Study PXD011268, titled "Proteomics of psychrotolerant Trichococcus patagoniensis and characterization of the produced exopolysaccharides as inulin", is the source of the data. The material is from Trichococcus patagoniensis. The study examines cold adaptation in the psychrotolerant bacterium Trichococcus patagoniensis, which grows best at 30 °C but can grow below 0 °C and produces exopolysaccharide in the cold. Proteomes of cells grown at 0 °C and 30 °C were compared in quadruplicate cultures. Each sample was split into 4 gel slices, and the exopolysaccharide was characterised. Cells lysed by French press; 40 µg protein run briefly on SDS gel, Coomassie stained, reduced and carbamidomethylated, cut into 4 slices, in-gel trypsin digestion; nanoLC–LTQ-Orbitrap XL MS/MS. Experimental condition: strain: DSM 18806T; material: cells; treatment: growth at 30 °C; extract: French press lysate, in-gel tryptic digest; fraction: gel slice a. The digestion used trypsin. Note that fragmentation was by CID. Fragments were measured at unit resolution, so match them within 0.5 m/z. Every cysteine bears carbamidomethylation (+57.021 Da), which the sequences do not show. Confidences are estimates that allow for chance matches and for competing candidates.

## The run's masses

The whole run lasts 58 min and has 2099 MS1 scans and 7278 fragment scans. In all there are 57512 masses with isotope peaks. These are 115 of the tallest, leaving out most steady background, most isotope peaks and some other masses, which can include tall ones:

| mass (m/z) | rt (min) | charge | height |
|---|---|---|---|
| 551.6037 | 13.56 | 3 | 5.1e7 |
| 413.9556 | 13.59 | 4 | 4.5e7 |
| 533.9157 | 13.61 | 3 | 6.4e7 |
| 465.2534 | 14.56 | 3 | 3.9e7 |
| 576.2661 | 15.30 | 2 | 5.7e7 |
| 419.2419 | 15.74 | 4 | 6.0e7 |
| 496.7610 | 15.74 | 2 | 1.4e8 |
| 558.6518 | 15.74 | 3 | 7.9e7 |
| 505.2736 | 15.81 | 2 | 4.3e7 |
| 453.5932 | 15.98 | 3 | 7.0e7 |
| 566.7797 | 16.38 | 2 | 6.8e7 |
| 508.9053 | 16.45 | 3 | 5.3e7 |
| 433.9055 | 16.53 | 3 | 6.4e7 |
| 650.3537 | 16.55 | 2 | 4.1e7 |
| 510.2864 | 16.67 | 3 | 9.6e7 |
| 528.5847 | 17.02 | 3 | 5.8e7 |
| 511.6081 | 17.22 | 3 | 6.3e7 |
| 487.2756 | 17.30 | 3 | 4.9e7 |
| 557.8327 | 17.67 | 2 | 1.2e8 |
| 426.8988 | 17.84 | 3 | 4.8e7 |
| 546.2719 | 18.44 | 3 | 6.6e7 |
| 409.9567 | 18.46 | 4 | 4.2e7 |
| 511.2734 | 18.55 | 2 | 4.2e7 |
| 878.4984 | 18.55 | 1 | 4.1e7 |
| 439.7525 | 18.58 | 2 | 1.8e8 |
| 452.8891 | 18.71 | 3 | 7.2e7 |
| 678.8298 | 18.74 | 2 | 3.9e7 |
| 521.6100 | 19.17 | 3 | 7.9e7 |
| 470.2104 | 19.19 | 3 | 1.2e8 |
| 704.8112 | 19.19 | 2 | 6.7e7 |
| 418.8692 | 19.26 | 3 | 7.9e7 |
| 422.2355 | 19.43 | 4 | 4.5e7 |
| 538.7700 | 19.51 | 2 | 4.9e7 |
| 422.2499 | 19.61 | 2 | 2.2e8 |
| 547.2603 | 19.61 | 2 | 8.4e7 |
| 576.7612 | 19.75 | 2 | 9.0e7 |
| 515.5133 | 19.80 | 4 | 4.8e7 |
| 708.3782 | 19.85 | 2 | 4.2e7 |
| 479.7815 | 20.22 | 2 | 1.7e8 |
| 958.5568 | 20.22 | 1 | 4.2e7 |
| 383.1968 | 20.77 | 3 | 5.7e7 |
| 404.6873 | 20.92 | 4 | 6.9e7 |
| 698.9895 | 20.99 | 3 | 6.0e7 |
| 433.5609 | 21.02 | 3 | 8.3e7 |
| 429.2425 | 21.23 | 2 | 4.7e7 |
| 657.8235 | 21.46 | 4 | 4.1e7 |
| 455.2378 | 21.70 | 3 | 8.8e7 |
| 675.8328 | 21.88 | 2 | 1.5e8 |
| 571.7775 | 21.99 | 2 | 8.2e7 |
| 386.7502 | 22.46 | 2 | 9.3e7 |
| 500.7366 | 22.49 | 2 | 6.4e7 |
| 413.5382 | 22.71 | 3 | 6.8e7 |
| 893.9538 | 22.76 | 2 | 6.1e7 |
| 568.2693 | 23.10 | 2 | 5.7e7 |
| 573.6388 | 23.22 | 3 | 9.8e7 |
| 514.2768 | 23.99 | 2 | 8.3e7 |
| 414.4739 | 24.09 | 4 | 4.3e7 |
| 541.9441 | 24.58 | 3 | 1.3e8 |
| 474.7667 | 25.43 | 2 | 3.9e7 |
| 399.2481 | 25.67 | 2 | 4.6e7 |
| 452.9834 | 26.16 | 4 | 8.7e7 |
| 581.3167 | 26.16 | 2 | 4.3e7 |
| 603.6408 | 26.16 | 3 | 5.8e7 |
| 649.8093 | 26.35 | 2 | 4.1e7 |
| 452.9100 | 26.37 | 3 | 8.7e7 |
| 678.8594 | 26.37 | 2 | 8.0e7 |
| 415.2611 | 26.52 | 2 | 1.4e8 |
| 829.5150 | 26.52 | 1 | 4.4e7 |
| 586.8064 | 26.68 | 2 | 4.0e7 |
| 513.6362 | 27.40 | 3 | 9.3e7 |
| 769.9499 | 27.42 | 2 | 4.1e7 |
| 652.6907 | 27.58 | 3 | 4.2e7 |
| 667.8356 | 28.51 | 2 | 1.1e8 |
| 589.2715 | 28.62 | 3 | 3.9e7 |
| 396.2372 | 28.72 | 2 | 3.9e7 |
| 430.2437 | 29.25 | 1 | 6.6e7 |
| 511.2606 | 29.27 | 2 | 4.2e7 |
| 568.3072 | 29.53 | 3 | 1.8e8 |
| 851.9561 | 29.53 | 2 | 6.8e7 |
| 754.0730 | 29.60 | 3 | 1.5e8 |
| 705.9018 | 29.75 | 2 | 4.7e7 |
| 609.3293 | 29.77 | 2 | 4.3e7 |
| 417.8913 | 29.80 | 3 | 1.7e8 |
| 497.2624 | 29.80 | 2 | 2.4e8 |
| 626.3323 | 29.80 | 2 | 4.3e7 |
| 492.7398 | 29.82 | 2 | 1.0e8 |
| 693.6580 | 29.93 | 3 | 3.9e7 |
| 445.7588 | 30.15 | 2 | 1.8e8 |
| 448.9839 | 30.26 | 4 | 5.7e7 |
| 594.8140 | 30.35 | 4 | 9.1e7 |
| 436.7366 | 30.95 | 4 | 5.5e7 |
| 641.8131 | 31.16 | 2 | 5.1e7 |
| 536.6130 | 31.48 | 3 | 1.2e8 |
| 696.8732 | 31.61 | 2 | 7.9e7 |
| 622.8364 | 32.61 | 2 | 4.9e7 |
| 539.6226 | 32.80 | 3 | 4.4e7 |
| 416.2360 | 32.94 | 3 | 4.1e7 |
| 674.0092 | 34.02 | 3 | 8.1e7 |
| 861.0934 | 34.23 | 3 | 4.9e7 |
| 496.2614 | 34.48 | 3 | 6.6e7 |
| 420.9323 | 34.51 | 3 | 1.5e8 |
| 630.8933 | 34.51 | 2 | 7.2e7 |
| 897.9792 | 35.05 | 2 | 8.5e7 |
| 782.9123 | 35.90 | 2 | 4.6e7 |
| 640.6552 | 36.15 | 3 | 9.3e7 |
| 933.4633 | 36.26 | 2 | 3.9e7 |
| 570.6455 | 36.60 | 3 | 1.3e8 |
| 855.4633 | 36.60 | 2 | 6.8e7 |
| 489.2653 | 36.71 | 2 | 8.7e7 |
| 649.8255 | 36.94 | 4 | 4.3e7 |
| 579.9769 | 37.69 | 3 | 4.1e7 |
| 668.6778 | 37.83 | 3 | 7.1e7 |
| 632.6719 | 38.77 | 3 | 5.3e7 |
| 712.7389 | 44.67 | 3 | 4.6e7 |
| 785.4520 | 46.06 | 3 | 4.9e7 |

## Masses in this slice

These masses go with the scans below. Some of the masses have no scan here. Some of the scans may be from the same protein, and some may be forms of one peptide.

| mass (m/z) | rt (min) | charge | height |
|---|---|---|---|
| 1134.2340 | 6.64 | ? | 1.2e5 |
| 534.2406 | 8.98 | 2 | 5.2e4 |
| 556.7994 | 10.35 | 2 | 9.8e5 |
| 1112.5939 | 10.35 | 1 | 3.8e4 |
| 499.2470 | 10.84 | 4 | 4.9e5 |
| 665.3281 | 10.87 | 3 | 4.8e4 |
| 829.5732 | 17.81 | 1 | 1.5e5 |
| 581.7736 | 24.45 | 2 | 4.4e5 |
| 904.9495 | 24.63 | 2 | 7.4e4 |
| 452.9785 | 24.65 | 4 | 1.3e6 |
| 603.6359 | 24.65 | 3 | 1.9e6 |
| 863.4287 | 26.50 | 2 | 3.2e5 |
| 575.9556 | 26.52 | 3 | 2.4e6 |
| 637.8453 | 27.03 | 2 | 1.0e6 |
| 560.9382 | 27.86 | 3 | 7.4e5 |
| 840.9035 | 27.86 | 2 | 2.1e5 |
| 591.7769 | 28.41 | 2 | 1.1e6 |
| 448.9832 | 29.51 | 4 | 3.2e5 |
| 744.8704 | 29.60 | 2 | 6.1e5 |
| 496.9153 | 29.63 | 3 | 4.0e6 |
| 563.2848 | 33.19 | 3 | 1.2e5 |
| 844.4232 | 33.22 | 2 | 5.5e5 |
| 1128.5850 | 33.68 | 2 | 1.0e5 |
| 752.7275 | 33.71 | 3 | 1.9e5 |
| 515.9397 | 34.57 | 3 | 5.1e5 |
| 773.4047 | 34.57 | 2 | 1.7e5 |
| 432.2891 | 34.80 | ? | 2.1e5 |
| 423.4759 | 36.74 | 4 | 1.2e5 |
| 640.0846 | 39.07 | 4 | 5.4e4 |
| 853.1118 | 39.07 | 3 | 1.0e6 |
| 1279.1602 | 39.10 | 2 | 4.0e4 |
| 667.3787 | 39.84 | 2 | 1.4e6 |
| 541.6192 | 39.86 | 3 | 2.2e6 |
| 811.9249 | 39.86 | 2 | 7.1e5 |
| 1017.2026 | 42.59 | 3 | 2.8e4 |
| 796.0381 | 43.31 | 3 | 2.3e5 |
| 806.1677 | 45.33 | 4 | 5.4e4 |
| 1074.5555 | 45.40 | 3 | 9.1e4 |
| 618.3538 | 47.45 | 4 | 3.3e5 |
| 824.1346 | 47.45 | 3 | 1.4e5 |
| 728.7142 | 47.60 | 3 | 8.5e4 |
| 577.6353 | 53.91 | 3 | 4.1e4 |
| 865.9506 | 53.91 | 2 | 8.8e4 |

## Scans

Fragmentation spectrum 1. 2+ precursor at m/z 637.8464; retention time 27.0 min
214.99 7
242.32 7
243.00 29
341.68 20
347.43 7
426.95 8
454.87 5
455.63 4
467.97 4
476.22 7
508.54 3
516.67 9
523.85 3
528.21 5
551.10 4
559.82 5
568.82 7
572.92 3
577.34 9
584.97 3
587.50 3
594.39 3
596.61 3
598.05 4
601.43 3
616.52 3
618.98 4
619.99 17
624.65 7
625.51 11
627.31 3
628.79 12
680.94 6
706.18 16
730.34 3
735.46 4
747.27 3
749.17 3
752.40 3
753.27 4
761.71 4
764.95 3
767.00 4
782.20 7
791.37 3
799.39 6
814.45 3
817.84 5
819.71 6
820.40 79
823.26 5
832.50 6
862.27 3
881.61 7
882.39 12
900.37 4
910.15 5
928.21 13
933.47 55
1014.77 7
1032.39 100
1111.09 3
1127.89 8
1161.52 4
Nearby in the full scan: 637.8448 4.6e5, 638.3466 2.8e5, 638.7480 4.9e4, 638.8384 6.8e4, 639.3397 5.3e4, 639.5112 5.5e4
Candidate sequences: {"LEVINETESLK": "high"}
Protein: Protein translocase subunit SecA (secA, A0A2T5IMH3)
Labelled peaks:
- 214.99: a2
- 243.00: b2
- 476.22: y4
- 516.67: y9(2+)
- 577.34: y5
- 628.79: precursor-H2O(2+)
- 706.18: y6
- 799.39: b7
- 820.40: y7
- 928.21: b8
- 933.47: y8
- 1032.39: y9
- 1161.52: y10

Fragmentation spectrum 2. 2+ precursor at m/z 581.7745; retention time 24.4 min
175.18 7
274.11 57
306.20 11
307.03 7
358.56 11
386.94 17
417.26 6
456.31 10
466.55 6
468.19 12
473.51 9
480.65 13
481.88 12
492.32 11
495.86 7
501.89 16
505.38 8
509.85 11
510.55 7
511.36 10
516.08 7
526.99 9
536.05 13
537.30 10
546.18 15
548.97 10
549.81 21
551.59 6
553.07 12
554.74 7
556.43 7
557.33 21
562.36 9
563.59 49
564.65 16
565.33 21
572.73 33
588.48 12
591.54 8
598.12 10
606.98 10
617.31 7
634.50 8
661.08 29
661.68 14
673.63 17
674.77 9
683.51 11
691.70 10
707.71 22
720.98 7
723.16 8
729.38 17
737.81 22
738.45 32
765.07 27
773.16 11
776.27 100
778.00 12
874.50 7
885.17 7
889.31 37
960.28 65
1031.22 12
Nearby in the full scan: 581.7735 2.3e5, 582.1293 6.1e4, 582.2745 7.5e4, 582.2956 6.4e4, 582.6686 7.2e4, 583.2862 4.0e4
Candidate sequences: {"MAALDDEELR": "high"}
Protein: Protein translocase subunit SecA (secA, A0A2T5IMH3)
Labelled peaks:
- 274.11: b3
- 386.94: b4
- 417.26: y3
- 480.65: y8(2+)
- 516.08: y9(2+)
- 546.18: y4
- 572.73: precursor-H2O(2+)
- 617.31: b6
- 661.08: y5
- 776.27: y6
- 889.31: y7
- 960.28: y8
- 1031.22: y9

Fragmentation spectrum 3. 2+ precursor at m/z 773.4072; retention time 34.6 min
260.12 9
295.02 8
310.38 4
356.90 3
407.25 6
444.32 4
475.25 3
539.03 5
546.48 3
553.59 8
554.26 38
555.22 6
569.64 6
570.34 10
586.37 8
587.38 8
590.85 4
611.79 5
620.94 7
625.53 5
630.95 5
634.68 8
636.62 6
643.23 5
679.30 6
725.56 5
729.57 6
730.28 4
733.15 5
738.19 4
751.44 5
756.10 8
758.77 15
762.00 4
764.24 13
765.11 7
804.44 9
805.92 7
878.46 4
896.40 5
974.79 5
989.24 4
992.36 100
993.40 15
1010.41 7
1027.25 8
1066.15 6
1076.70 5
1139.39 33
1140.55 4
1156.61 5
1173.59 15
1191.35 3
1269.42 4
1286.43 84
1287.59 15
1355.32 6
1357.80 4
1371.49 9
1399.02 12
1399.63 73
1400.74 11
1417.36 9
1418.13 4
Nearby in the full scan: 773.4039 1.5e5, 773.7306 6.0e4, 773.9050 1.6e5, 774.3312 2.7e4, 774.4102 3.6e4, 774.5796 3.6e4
Candidate sequences: {"STALYNRADFFIK": "high"}
Protein: Protein translocase subunit SecA (secA, A0A2T5IMH3)
Labelled peaks:
- 260.12: y2 or b3
- 407.25: y3
- 554.26: y4
- 555.22: y4 M+1
- 570.34: b10(2+)
- 587.38: y9(2+)
- 679.30: y11(2+)
- 764.24: precursor-H2O(2+)
- 878.46: y7-H2O
- 896.40: y7
- 992.36: b9
- 993.40: b9 M+1
- 1010.41: y8
- 1139.39: b10
- 1140.55: b10 M+1
- 1156.61: y9-NH3
- 1173.59: y9
- 1286.43: y10 or b11
- 1357.80: y11
- 1399.63: b12
- 1400.74: b12 M+1

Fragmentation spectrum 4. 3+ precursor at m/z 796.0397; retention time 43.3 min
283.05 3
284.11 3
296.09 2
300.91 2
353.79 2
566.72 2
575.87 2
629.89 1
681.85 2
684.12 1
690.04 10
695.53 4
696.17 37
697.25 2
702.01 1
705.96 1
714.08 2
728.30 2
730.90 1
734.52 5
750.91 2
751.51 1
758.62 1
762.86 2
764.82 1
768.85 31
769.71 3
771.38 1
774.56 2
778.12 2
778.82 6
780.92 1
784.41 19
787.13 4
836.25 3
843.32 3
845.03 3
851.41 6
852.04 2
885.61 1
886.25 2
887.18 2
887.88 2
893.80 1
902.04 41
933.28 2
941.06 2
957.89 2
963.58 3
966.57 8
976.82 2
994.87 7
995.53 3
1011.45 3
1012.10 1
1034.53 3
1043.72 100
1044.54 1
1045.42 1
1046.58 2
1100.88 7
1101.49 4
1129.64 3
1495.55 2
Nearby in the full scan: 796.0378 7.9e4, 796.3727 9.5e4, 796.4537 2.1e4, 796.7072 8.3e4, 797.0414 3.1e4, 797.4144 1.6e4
Candidate sequences: {"QGDPGETQFYLSLEDDLM[Oxidation]RR": "high"}
Protein: Protein translocase subunit SecA (secA, A0A2T5IMH3)
Labelled peaks:
- 283.05: b3-H2O
- 690.04: y17-H2O(3+)
- 696.17: y17(3+)
- 734.52: y18(3+)
- 774.56: b14-H2O(2+)
- 851.41: y13(2+)
- 902.04: y14(2+)
- 966.57: y15(2+)
- 994.87: y16(2+)
- 1034.53: y17-H2O(2+)
- 1043.72: y17(2+)
- 1100.88: y18(2+)
- 1129.64: y19(2+)

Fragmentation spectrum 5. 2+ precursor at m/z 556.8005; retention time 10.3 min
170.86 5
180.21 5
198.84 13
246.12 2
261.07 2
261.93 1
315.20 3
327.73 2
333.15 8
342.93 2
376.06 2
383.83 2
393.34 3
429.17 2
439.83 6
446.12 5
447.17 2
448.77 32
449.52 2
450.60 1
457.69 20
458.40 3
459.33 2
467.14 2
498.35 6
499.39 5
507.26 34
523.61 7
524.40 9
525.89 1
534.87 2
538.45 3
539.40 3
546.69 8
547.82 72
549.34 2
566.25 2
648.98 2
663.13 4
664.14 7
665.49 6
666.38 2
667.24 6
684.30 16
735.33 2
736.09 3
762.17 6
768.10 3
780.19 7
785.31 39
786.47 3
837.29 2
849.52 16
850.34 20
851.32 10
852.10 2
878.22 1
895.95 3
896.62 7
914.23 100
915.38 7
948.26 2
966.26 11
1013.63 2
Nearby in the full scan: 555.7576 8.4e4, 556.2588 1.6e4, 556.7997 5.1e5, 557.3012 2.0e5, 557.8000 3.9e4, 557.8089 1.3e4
Candidate sequences: {"VVETHTIGEK": "high"}
Protein: Protein translocase subunit SecA (secA, A0A2T5IMH3)
Labelled peaks:
- 170.86: a2
- 198.84: b2
- 333.15: y3
- 446.12: y4
- 447.17: y4 M+1
- 448.77: y8-H2O(2+)
- 457.69: y8(2+)
- 507.26: y9(2+)
- 547.82: precursor-H2O(2+)
- 566.25: b5
- 684.30: y6
- 762.17: b7-H2O
- 780.19: b7
- 785.31: y7
- 786.47: y7 M+1
- 837.29: b8
- 914.23: y8
- 915.38: y8 M+1
- 948.26: b9-H2O
- 966.26: b9

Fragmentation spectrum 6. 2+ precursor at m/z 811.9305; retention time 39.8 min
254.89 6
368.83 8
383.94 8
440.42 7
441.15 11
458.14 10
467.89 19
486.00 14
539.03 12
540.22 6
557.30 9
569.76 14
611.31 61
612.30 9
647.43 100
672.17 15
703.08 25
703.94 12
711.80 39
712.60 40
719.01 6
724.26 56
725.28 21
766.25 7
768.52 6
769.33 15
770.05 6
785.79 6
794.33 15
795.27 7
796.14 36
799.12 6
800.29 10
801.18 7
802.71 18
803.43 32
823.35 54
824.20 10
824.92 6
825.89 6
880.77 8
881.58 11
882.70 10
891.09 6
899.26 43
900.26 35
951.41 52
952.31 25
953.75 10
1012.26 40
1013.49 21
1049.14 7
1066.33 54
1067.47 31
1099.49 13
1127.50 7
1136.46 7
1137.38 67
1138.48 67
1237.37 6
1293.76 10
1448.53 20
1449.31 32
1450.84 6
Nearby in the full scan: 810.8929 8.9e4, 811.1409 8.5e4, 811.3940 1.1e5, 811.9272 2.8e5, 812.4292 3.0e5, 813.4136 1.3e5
Candidate sequences: {"SLEGVADKVISYADR": "high"}
Protein: Protein translocase subunit SecA (secA, A0A2T5IMH3)
Labelled peaks:
- 368.83: b4-H2O
- 458.14: a5
- 467.89: b5-H2O
- 486.00: b5
- 539.03: b6-H2O
- 540.22: b6-H2O M+1
- 557.30: b6
- 611.31: y5
- 612.30: y5 M+1
- 647.43: y12(2+)
- 672.17: b7
- 711.80: y13(2+)
- 724.26: y6
- 725.28: y6 M+1
- 768.52: y14(2+)
- 800.29: b8
- 802.71: precursor-H2O(2+)
- 823.35: y7
- 824.20: y7 M+1
- 899.26: b9
- 951.41: y8
- 952.31: y8 M+1
- 1012.26: b10
- 1066.33: y9
- 1067.47: y9 M+1
- 1099.49: b11
- 1137.38: y10
- 1293.76: y12
- 1448.53: b14

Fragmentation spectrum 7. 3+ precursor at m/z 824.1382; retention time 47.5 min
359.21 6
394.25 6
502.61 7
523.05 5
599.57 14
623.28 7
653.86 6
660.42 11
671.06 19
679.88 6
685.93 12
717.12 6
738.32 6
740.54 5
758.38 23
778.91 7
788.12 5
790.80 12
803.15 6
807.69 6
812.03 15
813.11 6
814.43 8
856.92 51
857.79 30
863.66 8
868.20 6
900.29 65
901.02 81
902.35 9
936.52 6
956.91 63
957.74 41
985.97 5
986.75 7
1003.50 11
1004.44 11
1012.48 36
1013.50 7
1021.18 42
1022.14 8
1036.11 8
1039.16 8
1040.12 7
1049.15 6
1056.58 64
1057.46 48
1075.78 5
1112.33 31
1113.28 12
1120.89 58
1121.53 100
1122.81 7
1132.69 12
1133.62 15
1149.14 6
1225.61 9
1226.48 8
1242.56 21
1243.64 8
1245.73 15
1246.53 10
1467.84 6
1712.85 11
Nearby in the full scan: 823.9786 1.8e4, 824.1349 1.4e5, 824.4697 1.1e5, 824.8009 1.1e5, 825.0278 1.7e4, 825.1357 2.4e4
Candidate sequences: {"TKEAQLSPEQILEFEKVVILR": "high"}
Protein: Protein translocase subunit SecA (secA, A0A2T5IMH3)
Labelled peaks:
- 359.21: b3
- 599.57: y5
- 623.28: y10(2+)
- 671.06: y11-H2O(2+) or b6
- 679.88: y11(2+)
- 758.38: b7
- 790.80: y20(3+)
- 856.92: y14(2+)
- 863.66: b15-H2O(2+)
- 900.29: y15(2+)
- 936.52: b16(2+)
- 956.91: y16(2+)
- 985.97: b17(2+)
- 1003.50: y8
- 1021.18: y17(2+)
- 1056.58: y18(2+)
- 1112.33: b10 or y19-H2O(2+)
- 1121.53: y19(2+)
- 1132.69: y9
- 1225.61: b11
- 1226.48: b11 M+1
- 1245.73: y10
- 1246.53: y10 M+1
- 1467.84: b13
- 1712.85: y14

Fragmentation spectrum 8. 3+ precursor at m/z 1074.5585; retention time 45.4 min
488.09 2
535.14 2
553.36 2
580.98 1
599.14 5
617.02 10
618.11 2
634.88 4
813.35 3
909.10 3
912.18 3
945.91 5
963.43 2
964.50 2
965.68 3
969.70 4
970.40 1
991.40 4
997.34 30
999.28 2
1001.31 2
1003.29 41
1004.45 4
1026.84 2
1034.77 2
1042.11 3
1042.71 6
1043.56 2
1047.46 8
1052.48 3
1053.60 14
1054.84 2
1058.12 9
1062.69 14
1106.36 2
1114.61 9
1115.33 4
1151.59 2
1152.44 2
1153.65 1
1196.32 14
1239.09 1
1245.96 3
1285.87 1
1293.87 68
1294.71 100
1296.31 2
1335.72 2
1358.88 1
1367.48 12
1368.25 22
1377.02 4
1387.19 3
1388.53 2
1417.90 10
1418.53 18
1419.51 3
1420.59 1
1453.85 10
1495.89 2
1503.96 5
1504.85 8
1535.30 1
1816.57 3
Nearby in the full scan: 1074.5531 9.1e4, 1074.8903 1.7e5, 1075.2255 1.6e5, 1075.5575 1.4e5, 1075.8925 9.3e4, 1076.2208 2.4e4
Candidate sequences: {"TLTATM[Oxidation]PVYLNALSGEGVHVVTVNEYLASR": "high"}
Protein: Protein translocase subunit SecA (secA, A0A2T5IMH3)
Labelled peaks:
- 617.02: y11-H2O(2+) or b6-H2O
- 813.35: b8-H2O
- 912.18: y25(3+)
- 945.91: y26(3+)
- 965.68: y18(2+)
- 969.70: y27(3+)
- 997.34: y28-H2O(3+)
- 1001.31: y19(2+)
- 1003.29: y28(3+)
- 1052.48: y9
- 1058.12: y20(2+)
- 1114.61: y21(2+)
- 1196.32: y22(2+)
- 1245.96: y23(2+)
- 1293.87: y24(2+)
- 1367.48: y25(2+)
- 1418.53: y26(2+)
- 1453.85: y27(2+)

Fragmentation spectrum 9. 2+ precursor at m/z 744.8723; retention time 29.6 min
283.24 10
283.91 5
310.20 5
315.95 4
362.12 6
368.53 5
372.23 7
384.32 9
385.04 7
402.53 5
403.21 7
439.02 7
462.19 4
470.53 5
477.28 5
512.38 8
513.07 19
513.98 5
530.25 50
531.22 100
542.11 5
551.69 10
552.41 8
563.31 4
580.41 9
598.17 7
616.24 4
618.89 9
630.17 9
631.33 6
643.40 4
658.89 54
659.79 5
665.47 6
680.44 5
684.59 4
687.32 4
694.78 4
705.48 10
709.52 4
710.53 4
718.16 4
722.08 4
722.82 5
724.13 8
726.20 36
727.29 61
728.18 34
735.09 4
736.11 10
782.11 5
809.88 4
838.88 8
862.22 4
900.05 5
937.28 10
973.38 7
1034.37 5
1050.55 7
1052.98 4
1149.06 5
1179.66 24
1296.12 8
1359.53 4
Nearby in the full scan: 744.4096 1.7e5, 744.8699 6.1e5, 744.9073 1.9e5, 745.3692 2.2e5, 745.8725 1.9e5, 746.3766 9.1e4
Candidate sequences: {"TAHEIEEYLVER": "high"}
Protein: Protein translocase subunit SecA (secA, A0A2T5IMH3)
Labelled peaks:
- 310.20: b3
- 403.21: y3
- 439.02: b4
- 552.41: b5
- 658.89: y10(2+)
- 736.11: precursor-H2O(2+)
- 937.28: y7
- 973.38: b8
- 1050.55: y8
- 1179.66: y9

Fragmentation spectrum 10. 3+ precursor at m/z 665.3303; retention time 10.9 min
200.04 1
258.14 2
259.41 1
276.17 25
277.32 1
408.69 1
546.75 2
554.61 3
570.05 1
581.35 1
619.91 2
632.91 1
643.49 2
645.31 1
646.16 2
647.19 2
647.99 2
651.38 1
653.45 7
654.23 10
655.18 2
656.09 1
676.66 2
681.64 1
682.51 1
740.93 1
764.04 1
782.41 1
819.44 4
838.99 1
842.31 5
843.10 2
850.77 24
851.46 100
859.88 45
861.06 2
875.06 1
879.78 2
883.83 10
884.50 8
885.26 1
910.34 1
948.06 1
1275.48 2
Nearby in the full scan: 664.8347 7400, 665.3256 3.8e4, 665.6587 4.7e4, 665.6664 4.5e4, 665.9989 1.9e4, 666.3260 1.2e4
Candidate sequences: {"QVESAQKRVEGNNYDTR": "high"}
Protein: Protein translocase subunit SecA (secA, A0A2T5IMH3)
Labelled peaks:
- 276.17: y2
- 554.61: y4
- 643.49: b6
- 676.66: y11(2+)
- 819.44: y14(2+)
- 859.88: b15(2+)
- 883.83: y15(2+)

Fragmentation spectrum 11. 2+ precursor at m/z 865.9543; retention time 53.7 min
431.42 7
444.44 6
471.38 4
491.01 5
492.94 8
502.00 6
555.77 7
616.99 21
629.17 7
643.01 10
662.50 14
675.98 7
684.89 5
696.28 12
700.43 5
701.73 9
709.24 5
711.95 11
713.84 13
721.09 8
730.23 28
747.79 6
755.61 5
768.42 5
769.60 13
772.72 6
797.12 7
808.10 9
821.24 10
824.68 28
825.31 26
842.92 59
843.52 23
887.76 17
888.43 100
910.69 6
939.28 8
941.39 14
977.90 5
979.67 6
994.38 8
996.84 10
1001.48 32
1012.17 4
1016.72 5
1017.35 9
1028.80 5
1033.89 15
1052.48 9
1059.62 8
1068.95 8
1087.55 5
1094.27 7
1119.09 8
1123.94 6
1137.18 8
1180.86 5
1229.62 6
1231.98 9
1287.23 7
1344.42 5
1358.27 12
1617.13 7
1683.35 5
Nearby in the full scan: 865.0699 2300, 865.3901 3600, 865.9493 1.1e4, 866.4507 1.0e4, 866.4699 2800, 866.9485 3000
Candidate sequences: {"GESLDDLLPEAFAVVR": "high"}
Protein: Protein translocase subunit SecA (secA, A0A2T5IMH3)
Labelled peaks:
- 502.00: b5
- 616.99: b6
- 662.50: y6
- 730.23: b7
- 825.31: b8-H2O
- 843.52: b8
- 888.43: y8
- 1001.48: y9
- 1229.62: y11

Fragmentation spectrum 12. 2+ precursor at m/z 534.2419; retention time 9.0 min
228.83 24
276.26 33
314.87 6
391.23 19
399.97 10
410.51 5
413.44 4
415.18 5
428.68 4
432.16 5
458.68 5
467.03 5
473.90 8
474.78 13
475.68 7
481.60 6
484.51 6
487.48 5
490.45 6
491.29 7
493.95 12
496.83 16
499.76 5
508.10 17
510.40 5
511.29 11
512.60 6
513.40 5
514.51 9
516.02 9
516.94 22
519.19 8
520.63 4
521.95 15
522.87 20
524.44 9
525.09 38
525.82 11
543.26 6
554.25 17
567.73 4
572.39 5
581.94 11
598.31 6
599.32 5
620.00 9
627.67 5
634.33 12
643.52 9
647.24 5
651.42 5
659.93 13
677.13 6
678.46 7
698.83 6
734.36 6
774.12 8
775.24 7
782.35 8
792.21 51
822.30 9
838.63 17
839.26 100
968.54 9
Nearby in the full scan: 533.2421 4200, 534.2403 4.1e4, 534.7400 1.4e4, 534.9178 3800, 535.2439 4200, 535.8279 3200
Candidate sequences: {"VEGNNYDTR": "high"}
Protein: Protein translocase subunit SecA (secA, A0A2T5IMH3)
Labelled peaks:
- 276.26: y2
- 391.23: y3
- 525.09: precursor-H2O(2+)
- 554.25: y4
- 782.35: y6
- 792.21: b7
- 822.30: y7-NH3
- 839.26: y7
- 968.54: y8

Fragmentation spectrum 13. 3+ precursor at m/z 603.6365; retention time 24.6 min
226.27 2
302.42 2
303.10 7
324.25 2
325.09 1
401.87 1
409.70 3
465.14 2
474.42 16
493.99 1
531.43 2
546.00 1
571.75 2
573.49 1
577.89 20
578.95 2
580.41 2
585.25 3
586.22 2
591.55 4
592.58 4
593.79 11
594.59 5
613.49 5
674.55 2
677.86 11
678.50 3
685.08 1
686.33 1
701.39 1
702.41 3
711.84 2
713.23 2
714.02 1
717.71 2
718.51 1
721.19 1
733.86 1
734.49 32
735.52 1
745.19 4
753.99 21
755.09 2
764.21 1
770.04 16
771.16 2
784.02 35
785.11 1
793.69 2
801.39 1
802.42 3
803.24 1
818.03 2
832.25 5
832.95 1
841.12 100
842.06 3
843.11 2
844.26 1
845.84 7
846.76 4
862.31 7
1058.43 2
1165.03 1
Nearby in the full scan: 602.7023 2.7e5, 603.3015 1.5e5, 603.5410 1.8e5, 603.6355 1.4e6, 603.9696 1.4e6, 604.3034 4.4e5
Candidate sequences: {"KNVLEYDEVMREQR": "high"}
Protein: Protein translocase subunit SecA (secA, A0A2T5IMH3)
Labelled peaks:
- 303.10: y2
- 409.70: y6(2+)
- 474.42: y7(2+)
- 613.49: y9(2+)
- 677.86: y10(2+)
- 702.41: y5-NH3
- 734.49: y11(2+)
- 753.99: b12(2+)
- 784.02: y12(2+)
- 841.12: y13(2+)
- 862.31: b7

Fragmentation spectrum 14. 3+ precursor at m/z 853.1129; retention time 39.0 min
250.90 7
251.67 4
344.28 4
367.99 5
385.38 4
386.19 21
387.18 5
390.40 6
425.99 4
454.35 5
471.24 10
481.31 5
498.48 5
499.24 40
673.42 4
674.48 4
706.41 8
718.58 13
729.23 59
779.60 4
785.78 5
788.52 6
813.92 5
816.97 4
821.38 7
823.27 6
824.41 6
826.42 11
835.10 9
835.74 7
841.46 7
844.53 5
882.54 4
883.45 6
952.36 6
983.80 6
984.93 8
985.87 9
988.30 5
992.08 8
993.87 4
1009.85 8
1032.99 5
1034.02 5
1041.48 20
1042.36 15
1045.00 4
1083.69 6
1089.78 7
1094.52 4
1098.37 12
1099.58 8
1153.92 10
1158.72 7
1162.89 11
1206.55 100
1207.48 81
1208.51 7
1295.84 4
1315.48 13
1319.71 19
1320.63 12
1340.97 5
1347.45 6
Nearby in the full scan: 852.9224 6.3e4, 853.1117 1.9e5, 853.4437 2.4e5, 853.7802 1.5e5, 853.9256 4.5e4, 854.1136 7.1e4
Candidate sequences: {"IQQVWSKLNLDDEAEDVVIQSK": "high"}
Protein: Protein translocase subunit SecA (secA, A0A2T5IMH3)
Labelled peaks:
- 344.28: y3-H2O
- 673.42: y6
- 674.48: y12(2+)
- 788.52: y7
- 844.53: y15(2+)
- 1045.00: y18(2+)
- 1094.52: y19(2+)
- 1098.37: b19(2+)
- 1158.72: y20(2+)
- 1162.89: b20(2+)
- 1206.55: b21(2+)

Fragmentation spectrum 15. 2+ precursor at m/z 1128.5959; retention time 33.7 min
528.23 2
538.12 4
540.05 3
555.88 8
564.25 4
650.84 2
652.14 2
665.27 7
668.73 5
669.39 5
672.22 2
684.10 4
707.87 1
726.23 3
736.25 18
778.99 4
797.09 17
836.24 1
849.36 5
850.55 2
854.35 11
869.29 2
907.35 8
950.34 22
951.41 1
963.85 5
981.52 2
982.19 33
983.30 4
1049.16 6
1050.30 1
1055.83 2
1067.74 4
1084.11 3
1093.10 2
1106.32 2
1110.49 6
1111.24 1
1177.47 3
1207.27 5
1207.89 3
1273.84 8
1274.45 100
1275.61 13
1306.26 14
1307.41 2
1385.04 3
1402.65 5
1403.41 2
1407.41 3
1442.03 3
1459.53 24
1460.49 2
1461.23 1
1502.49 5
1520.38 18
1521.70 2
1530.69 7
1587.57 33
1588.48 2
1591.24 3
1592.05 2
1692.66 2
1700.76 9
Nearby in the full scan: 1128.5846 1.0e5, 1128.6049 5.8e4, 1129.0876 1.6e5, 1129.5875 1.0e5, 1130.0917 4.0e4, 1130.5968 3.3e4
Candidate sequences: {"EAEIIIGAGQPGAVTIATNM[Oxidation]AGR": "high"}
Protein: Protein translocase subunit SecA (secA, A0A2T5IMH3)
Labelled peaks:
- 528.23: a5
- 538.12: b5-H2O
- 555.88: b5
- 564.25: y5
- 665.27: y6
- 669.39: b6
- 726.23: b7
- 736.25: y7
- 797.09: b8
- 849.36: y8
- 850.55: y8 M+1
- 854.35: b9
- 907.35: y19(2+)
- 950.34: y9
- 951.41: y9 M+1
- 963.85: y20(2+)
- 982.19: b10
- 983.30: b10 M+1
- 1049.16: y10
- 1050.30: y10 M+1
- 1177.47: y12
- 1207.27: b13
- 1274.45: y13
- 1275.61: y13 M+1
- 1306.26: b14
- 1307.41: b14 M+1
- 1402.65: y14
- 1407.41: b15
- 1459.53: y15
- 1460.49: y15 M+1
- 1502.49: b16-H2O
- 1520.38: b16
- 1530.69: y16
- 1587.57: y17
- 1588.48: y17 M+1
- 1700.76: y18

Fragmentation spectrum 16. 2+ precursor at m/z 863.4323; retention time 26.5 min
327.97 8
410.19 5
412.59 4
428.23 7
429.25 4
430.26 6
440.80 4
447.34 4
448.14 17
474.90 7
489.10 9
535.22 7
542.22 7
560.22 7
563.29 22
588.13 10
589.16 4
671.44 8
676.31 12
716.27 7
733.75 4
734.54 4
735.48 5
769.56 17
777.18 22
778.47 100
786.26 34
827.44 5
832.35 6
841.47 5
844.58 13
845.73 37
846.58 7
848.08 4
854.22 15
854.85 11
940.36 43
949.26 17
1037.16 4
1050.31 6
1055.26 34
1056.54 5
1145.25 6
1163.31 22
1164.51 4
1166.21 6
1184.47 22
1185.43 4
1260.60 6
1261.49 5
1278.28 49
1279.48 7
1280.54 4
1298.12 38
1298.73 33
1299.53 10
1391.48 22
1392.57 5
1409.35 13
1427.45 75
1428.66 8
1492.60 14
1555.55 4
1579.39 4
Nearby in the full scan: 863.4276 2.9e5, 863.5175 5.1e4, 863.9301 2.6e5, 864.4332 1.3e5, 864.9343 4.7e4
Candidate sequences: {"GLKENEDYTIDLTSK": "high"}
Protein: Protein translocase subunit SecA (secA, A0A2T5IMH3)
Labelled peaks:
- 410.19: b4-H2O
- 428.23: b4
- 430.26: y4-H2O
- 448.14: y4
- 542.22: b5
- 563.29: y5
- 676.31: y6
- 777.18: y7
- 778.47: y13(2+)
- 786.26: b7
- 854.22: precursor-H2O(2+)
- 940.36: y8
- 949.26: b8
- 1050.31: b9
- 1055.26: y9
- 1163.31: b10
- 1184.47: y10
- 1185.43: y10 M+1
- 1260.60: b11-H2O
- 1278.28: b11
- 1279.48: b11 M+1
- 1298.12: y11
- 1391.48: b12
- 1392.57: b12 M+1
- 1409.35: y12-H2O
- 1427.45: y12
- 1492.60: b13
- 1555.55: y13

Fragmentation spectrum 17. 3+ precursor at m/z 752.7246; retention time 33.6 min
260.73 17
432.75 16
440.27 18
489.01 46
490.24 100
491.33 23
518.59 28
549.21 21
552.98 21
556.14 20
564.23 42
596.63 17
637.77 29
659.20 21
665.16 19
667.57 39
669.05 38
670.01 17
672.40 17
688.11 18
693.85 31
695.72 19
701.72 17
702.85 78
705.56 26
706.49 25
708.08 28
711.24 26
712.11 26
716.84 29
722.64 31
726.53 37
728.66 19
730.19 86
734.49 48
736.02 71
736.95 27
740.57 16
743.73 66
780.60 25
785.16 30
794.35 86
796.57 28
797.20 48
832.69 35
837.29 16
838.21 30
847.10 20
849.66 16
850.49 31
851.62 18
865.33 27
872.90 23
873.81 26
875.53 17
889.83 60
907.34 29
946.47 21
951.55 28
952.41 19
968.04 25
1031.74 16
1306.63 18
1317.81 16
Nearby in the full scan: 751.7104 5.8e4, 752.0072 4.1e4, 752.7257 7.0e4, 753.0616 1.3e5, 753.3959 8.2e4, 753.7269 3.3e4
Same neutral mass as scan 15, at another charge and at about the same time. The peaks in common include scan 15's b5, b6, b8, b14, y5, y6, y7 and y19(2+).
Candidate sequences: {"EAEIIIGAGQPGAVTIATNM[Oxidation]AGR": "high"}
Protein: Protein translocase subunit SecA (secA, A0A2T5IMH3)
Labelled peaks:
- 556.14: b5
- 564.23: y5
- 637.77: y13(2+)
- 665.16: y6
- 669.05: b6
- 670.01: b6 M+1
- 701.72: y14(2+)
- 730.19: y15(2+)
- 736.02: y7
- 736.95: y7 M+1
- 794.35: y17(2+)
- 796.57: b17(2+)
- 797.20: b8
- 847.10: b18(2+)
- 850.49: y18(2+)
- 907.34: y19(2+)
- 1306.63: b14

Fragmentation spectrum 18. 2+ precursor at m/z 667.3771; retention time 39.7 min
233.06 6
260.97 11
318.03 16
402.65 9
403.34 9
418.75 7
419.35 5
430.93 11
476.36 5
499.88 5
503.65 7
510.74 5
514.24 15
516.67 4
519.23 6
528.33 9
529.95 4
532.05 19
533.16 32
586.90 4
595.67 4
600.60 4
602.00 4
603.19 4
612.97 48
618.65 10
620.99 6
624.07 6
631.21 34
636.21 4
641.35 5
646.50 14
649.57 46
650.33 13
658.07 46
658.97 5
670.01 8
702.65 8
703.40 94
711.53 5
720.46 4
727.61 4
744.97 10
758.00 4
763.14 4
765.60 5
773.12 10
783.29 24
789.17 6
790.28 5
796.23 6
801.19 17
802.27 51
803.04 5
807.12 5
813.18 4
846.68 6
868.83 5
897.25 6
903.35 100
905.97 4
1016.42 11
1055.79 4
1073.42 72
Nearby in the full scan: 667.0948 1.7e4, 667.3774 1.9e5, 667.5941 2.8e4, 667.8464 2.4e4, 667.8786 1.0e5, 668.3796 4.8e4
Candidate sequences: {"FLGLTVGLNTNGK": "high"}
Protein: Protein translocase subunit SecA (secA, A0A2T5IMH3)
Labelled peaks:
- 233.06: a2
- 260.97: b2
- 318.03: y3 or b3
- 430.93: b4
- 514.24: b5-H2O
- 528.33: y11-H2O(2+)
- 532.05: b5
- 533.16: y5
- 631.21: b6
- 658.07: precursor-H2O(2+)
- 703.40: y7
- 783.29: b8-H2O
- 801.19: b8
- 802.27: y8
- 903.35: y9
- 1016.42: y10 or b10
- 1073.42: y11

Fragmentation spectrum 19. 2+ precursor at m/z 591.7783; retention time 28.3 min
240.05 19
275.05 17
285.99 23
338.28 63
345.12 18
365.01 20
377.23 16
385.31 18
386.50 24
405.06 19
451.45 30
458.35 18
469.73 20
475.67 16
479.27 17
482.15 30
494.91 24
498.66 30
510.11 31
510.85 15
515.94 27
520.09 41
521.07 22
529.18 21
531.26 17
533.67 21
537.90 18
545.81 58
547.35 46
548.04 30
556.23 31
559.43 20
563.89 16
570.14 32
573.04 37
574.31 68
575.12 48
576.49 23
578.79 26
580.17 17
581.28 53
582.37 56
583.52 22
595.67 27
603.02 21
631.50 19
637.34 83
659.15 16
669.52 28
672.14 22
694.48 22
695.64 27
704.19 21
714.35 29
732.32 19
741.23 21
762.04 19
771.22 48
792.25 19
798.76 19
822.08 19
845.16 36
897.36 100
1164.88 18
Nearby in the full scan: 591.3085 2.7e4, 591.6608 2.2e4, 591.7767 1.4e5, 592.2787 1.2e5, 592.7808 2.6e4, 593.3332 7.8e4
Candidate sequences: {"DAVEMGELYR": "high"}
Protein: Protein translocase subunit SecA (secA, A0A2T5IMH3)
Labelled peaks:
- 285.99: b3
- 338.28: y2
- 451.45: y3
- 498.66: y8(2+)
- 580.17: y4
- 582.37: precursor-H2O(2+)
- 637.34: y5
- 714.35: b7-H2O
- 732.32: b7
- 845.16: b8
- 897.36: y7

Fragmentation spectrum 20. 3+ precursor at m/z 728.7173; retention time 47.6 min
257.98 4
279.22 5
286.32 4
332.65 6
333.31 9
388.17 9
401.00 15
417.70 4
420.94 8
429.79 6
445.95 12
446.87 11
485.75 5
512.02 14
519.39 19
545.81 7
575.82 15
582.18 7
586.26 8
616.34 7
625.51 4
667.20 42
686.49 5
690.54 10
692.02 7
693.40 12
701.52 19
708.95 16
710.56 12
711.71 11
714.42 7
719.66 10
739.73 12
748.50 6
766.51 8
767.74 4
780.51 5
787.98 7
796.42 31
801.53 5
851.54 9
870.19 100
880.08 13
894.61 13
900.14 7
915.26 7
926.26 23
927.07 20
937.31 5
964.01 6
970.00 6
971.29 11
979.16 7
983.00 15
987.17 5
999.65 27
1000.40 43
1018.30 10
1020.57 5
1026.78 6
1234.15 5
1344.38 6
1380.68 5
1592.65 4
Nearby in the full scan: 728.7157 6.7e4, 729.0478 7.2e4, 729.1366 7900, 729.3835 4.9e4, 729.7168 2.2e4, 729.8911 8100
Candidate sequences: {"ANFIM[Oxidation]IVDIDYVVEDGKVK": "high"}
Protein: Protein translocase subunit SecA (secA, A0A2T5IMH3)
Labelled peaks:
- 333.31: b3
- 388.17: y7(2+)
- 667.20: y17(3+)
- 690.54: y12(2+)
- 739.73: y13(2+)
- 796.42: y14(2+)
- 870.19: y15(2+)
- 926.26: y16(2+)
- 970.00: b17(2+)
- 1000.40: y17(2+)

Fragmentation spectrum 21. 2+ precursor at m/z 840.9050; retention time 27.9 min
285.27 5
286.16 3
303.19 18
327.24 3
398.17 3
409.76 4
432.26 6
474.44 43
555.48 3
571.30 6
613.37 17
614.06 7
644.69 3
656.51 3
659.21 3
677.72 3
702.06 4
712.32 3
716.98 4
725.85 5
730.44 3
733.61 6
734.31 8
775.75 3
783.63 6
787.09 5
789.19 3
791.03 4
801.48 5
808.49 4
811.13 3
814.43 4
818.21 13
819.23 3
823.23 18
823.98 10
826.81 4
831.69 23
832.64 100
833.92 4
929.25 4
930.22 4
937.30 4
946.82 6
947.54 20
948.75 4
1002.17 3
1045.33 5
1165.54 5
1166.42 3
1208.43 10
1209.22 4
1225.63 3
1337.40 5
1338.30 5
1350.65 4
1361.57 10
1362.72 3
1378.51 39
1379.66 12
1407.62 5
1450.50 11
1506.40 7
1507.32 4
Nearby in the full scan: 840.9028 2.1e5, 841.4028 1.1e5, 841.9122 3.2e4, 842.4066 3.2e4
Compared with scan 13, the neutral mass is about 128.09 Da lighter. Recurring here: that scan's y2, y6(2+), y7(2+) and y9(2+). Moved by the same mass: scan 13's b7 to 734.31 (b6 here).
Candidate sequences: {"NVLEYDEVMREQR": "high"}
Protein: Protein translocase subunit SecA (secA, A0A2T5IMH3)
Labelled peaks:
- 285.27: y2-H2O
- 303.19: y2
- 327.24: b3
- 409.76: y6(2+)
- 432.26: y3
- 474.44: y7(2+)
- 571.30: y4-NH3
- 613.37: y9(2+)
- 734.31: b6
- 801.48: y6-NH3
- 818.21: y6
- 819.23: y6 M+1
- 831.69: precursor-H2O(2+)
- 947.54: y7
- 1208.43: y9-NH3
- 1225.63: y9
- 1350.65: a11
- 1361.57: b11-NH3
- 1362.72: b11-NH3 M+1
- 1378.51: b11
- 1379.66: b11 M+1
- 1450.50: y11-NH3

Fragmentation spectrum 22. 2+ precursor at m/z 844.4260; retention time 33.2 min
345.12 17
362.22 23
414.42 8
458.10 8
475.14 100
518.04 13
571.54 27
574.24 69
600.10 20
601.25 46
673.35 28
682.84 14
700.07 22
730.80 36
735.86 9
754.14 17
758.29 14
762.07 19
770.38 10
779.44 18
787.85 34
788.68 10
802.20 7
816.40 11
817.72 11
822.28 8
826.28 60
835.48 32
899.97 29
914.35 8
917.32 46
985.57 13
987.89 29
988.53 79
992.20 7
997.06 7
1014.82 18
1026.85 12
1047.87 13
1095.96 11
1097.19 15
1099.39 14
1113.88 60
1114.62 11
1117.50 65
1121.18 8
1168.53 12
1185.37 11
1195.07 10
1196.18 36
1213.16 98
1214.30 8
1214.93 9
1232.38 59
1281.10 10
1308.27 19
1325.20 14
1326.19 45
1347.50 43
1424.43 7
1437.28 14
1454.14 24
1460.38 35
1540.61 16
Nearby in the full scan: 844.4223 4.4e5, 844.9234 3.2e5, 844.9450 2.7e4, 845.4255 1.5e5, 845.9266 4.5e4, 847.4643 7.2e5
Candidate sequences: {"LNLDDEAEDVVIQSK": "high"}
Protein: Protein translocase subunit SecA (secA, A0A2T5IMH3)
Labelled peaks:
- 345.12: y3-NH3
- 362.22: y3
- 458.10: y4-NH3
- 475.14: y4
- 574.24: y5
- 673.35: y6
- 700.07: b6
- 730.80: y13(2+)
- 754.14: b7-NH3
- 770.38: y7-H2O
- 787.85: y14(2+)
- 835.48: precursor-H2O(2+)
- 917.32: y8
- 988.53: y9
- 997.06: b9-H2O
- 1097.19: b10-NH3
- 1099.39: y10-H2O
- 1117.50: y10
- 1232.38: y11
- 1347.50: y12
- 1460.38: y13

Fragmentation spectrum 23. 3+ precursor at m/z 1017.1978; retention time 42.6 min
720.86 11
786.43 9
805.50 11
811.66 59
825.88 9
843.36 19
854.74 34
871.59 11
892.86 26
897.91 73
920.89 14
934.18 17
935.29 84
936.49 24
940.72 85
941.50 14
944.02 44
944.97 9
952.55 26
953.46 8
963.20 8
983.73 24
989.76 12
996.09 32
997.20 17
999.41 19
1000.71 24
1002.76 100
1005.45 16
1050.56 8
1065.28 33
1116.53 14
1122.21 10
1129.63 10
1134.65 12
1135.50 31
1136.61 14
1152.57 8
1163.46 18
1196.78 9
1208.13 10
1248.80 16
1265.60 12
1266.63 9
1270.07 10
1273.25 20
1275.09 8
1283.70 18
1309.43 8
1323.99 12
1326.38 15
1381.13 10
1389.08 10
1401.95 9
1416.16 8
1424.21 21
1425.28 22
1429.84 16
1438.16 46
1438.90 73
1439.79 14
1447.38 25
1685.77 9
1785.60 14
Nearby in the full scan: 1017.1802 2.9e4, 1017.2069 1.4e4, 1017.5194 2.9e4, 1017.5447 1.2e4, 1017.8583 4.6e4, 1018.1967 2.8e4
Candidate sequences: {"TEEEEFREIYNMNVISIPTNRPIVR": "fairly high"}
Protein: Protein translocase subunit SecA (secA, A0A2T5IMH3)
Labelled peaks:
- 720.86: b11(2+)
- 786.43: b12(2+)
- 805.50: y14(2+)
- 811.66: y20(3+)
- 843.36: b13(2+)
- 854.74: y21(3+)
- 892.86: b14(2+)
- 897.91: y22(3+)
- 940.72: y23(3+) or b15-H2O(2+)
- 944.02: y16(2+)
- 952.55: y8
- 953.46: y8 M+1
- 983.73: y24(3+) or b16-H2O(2+)
- 1000.71: y17(2+)
- 1050.56: b8
- 1065.28: y18(2+)
- 1135.50: a9 or y10-NH3
- 1152.57: y10
- 1163.46: b9
- 1265.60: y11
- 1266.63: y11 M+1
- 1283.70: b21(2+)
- 1309.43: b10-NH3
- 1326.38: b10
- 1389.08: b23(2+)
- 1438.16: b24(2+)
- 1685.77: b13

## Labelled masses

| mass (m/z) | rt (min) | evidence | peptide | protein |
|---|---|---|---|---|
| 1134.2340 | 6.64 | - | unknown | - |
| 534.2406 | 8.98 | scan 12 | VEGNNYDTR | secA |
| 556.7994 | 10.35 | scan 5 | VVETHTIGEK | secA |
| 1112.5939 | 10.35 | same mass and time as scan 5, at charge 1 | VVETHTIGEK | secA |
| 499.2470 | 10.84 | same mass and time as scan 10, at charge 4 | QVESAQKRVEGNNYDTR | secA |
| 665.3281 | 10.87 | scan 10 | QVESAQKRVEGNNYDTR | secA |
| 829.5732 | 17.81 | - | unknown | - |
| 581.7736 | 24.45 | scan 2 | MAALDDEELR | secA |
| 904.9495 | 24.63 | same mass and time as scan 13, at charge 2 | KNVLEYDEVMREQR | secA |
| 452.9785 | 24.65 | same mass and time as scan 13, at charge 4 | KNVLEYDEVMREQR | secA |
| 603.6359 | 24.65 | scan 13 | KNVLEYDEVMREQR | secA |
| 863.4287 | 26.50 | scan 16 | GLKENEDYTIDLTSK | secA |
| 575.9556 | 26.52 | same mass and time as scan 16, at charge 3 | GLKENEDYTIDLTSK | secA |
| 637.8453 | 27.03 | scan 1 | LEVINETESLK | secA |
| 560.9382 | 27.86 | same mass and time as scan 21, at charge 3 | NVLEYDEVMREQR | secA |
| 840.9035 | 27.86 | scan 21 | NVLEYDEVMREQR | secA |
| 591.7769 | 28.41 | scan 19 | DAVEMGELYR | secA |
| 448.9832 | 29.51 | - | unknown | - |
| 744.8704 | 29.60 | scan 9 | TAHEIEEYLVER | secA |
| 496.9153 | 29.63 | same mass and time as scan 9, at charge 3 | TAHEIEEYLVER | secA |
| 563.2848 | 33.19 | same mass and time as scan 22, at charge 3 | LNLDDEAEDVVIQSK | secA |
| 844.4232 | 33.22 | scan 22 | LNLDDEAEDVVIQSK | secA |
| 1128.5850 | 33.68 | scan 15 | EAEIIIGAGQPGAVTIATNM[Oxidation]AGR | secA |
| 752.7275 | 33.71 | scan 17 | EAEIIIGAGQPGAVTIATNM[Oxidation]AGR | secA |
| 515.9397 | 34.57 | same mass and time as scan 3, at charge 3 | STALYNRADFFIK | secA |
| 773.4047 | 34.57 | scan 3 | STALYNRADFFIK | secA |
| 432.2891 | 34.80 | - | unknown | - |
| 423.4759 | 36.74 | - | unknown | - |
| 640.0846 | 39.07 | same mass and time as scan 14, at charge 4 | IQQVWSKLNLDDEAEDVVIQSK | secA |
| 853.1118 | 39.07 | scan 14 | IQQVWSKLNLDDEAEDVVIQSK | secA |
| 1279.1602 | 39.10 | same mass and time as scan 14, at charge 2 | IQQVWSKLNLDDEAEDVVIQSK | secA |
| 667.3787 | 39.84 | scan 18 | FLGLTVGLNTNGK | secA |
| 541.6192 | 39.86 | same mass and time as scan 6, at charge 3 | SLEGVADKVISYADR | secA |
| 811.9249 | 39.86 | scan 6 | SLEGVADKVISYADR | secA |
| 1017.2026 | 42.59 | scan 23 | TEEEEFREIYNMNVISIPTNRPIVR | secA |
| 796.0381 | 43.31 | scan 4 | QGDPGETQFYLSLEDDLM[Oxidation]RR | secA |
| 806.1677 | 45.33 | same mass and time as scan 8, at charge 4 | TLTATM[Oxidation]PVYLNALSGEGVHVVTVNEYLASR | secA |
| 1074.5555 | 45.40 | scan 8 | TLTATM[Oxidation]PVYLNALSGEGVHVVTVNEYLASR | secA |
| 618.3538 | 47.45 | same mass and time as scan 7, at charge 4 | TKEAQLSPEQILEFEKVVILR | secA |
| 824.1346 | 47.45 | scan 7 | TKEAQLSPEQILEFEKVVILR | secA |
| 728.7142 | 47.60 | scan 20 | ANFIM[Oxidation]IVDIDYVVEDGKVK | secA |
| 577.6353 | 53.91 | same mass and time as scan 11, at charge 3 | GESLDDLLPEAFAVVR | secA |
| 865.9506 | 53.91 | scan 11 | GESLDDLLPEAFAVVR | secA |

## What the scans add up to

- Scans 1, 2, 3, 4, 5, 6, 7, 8, 9, 10, 11, 12, 13, 14, 15, 16, 17, 18, 19, 20, 21, 22 and 23: 22 peptides of Protein translocase subunit SecA (secA, A0A2T5IMH3). These scans cover residues 18-42, 55-70, 107-159, 230-257, 296-314, 376-400, 467-489, 529-548, 554-575, 580-610, 618-628, 642-651, 682-693 and 700-720 of its 849 residues.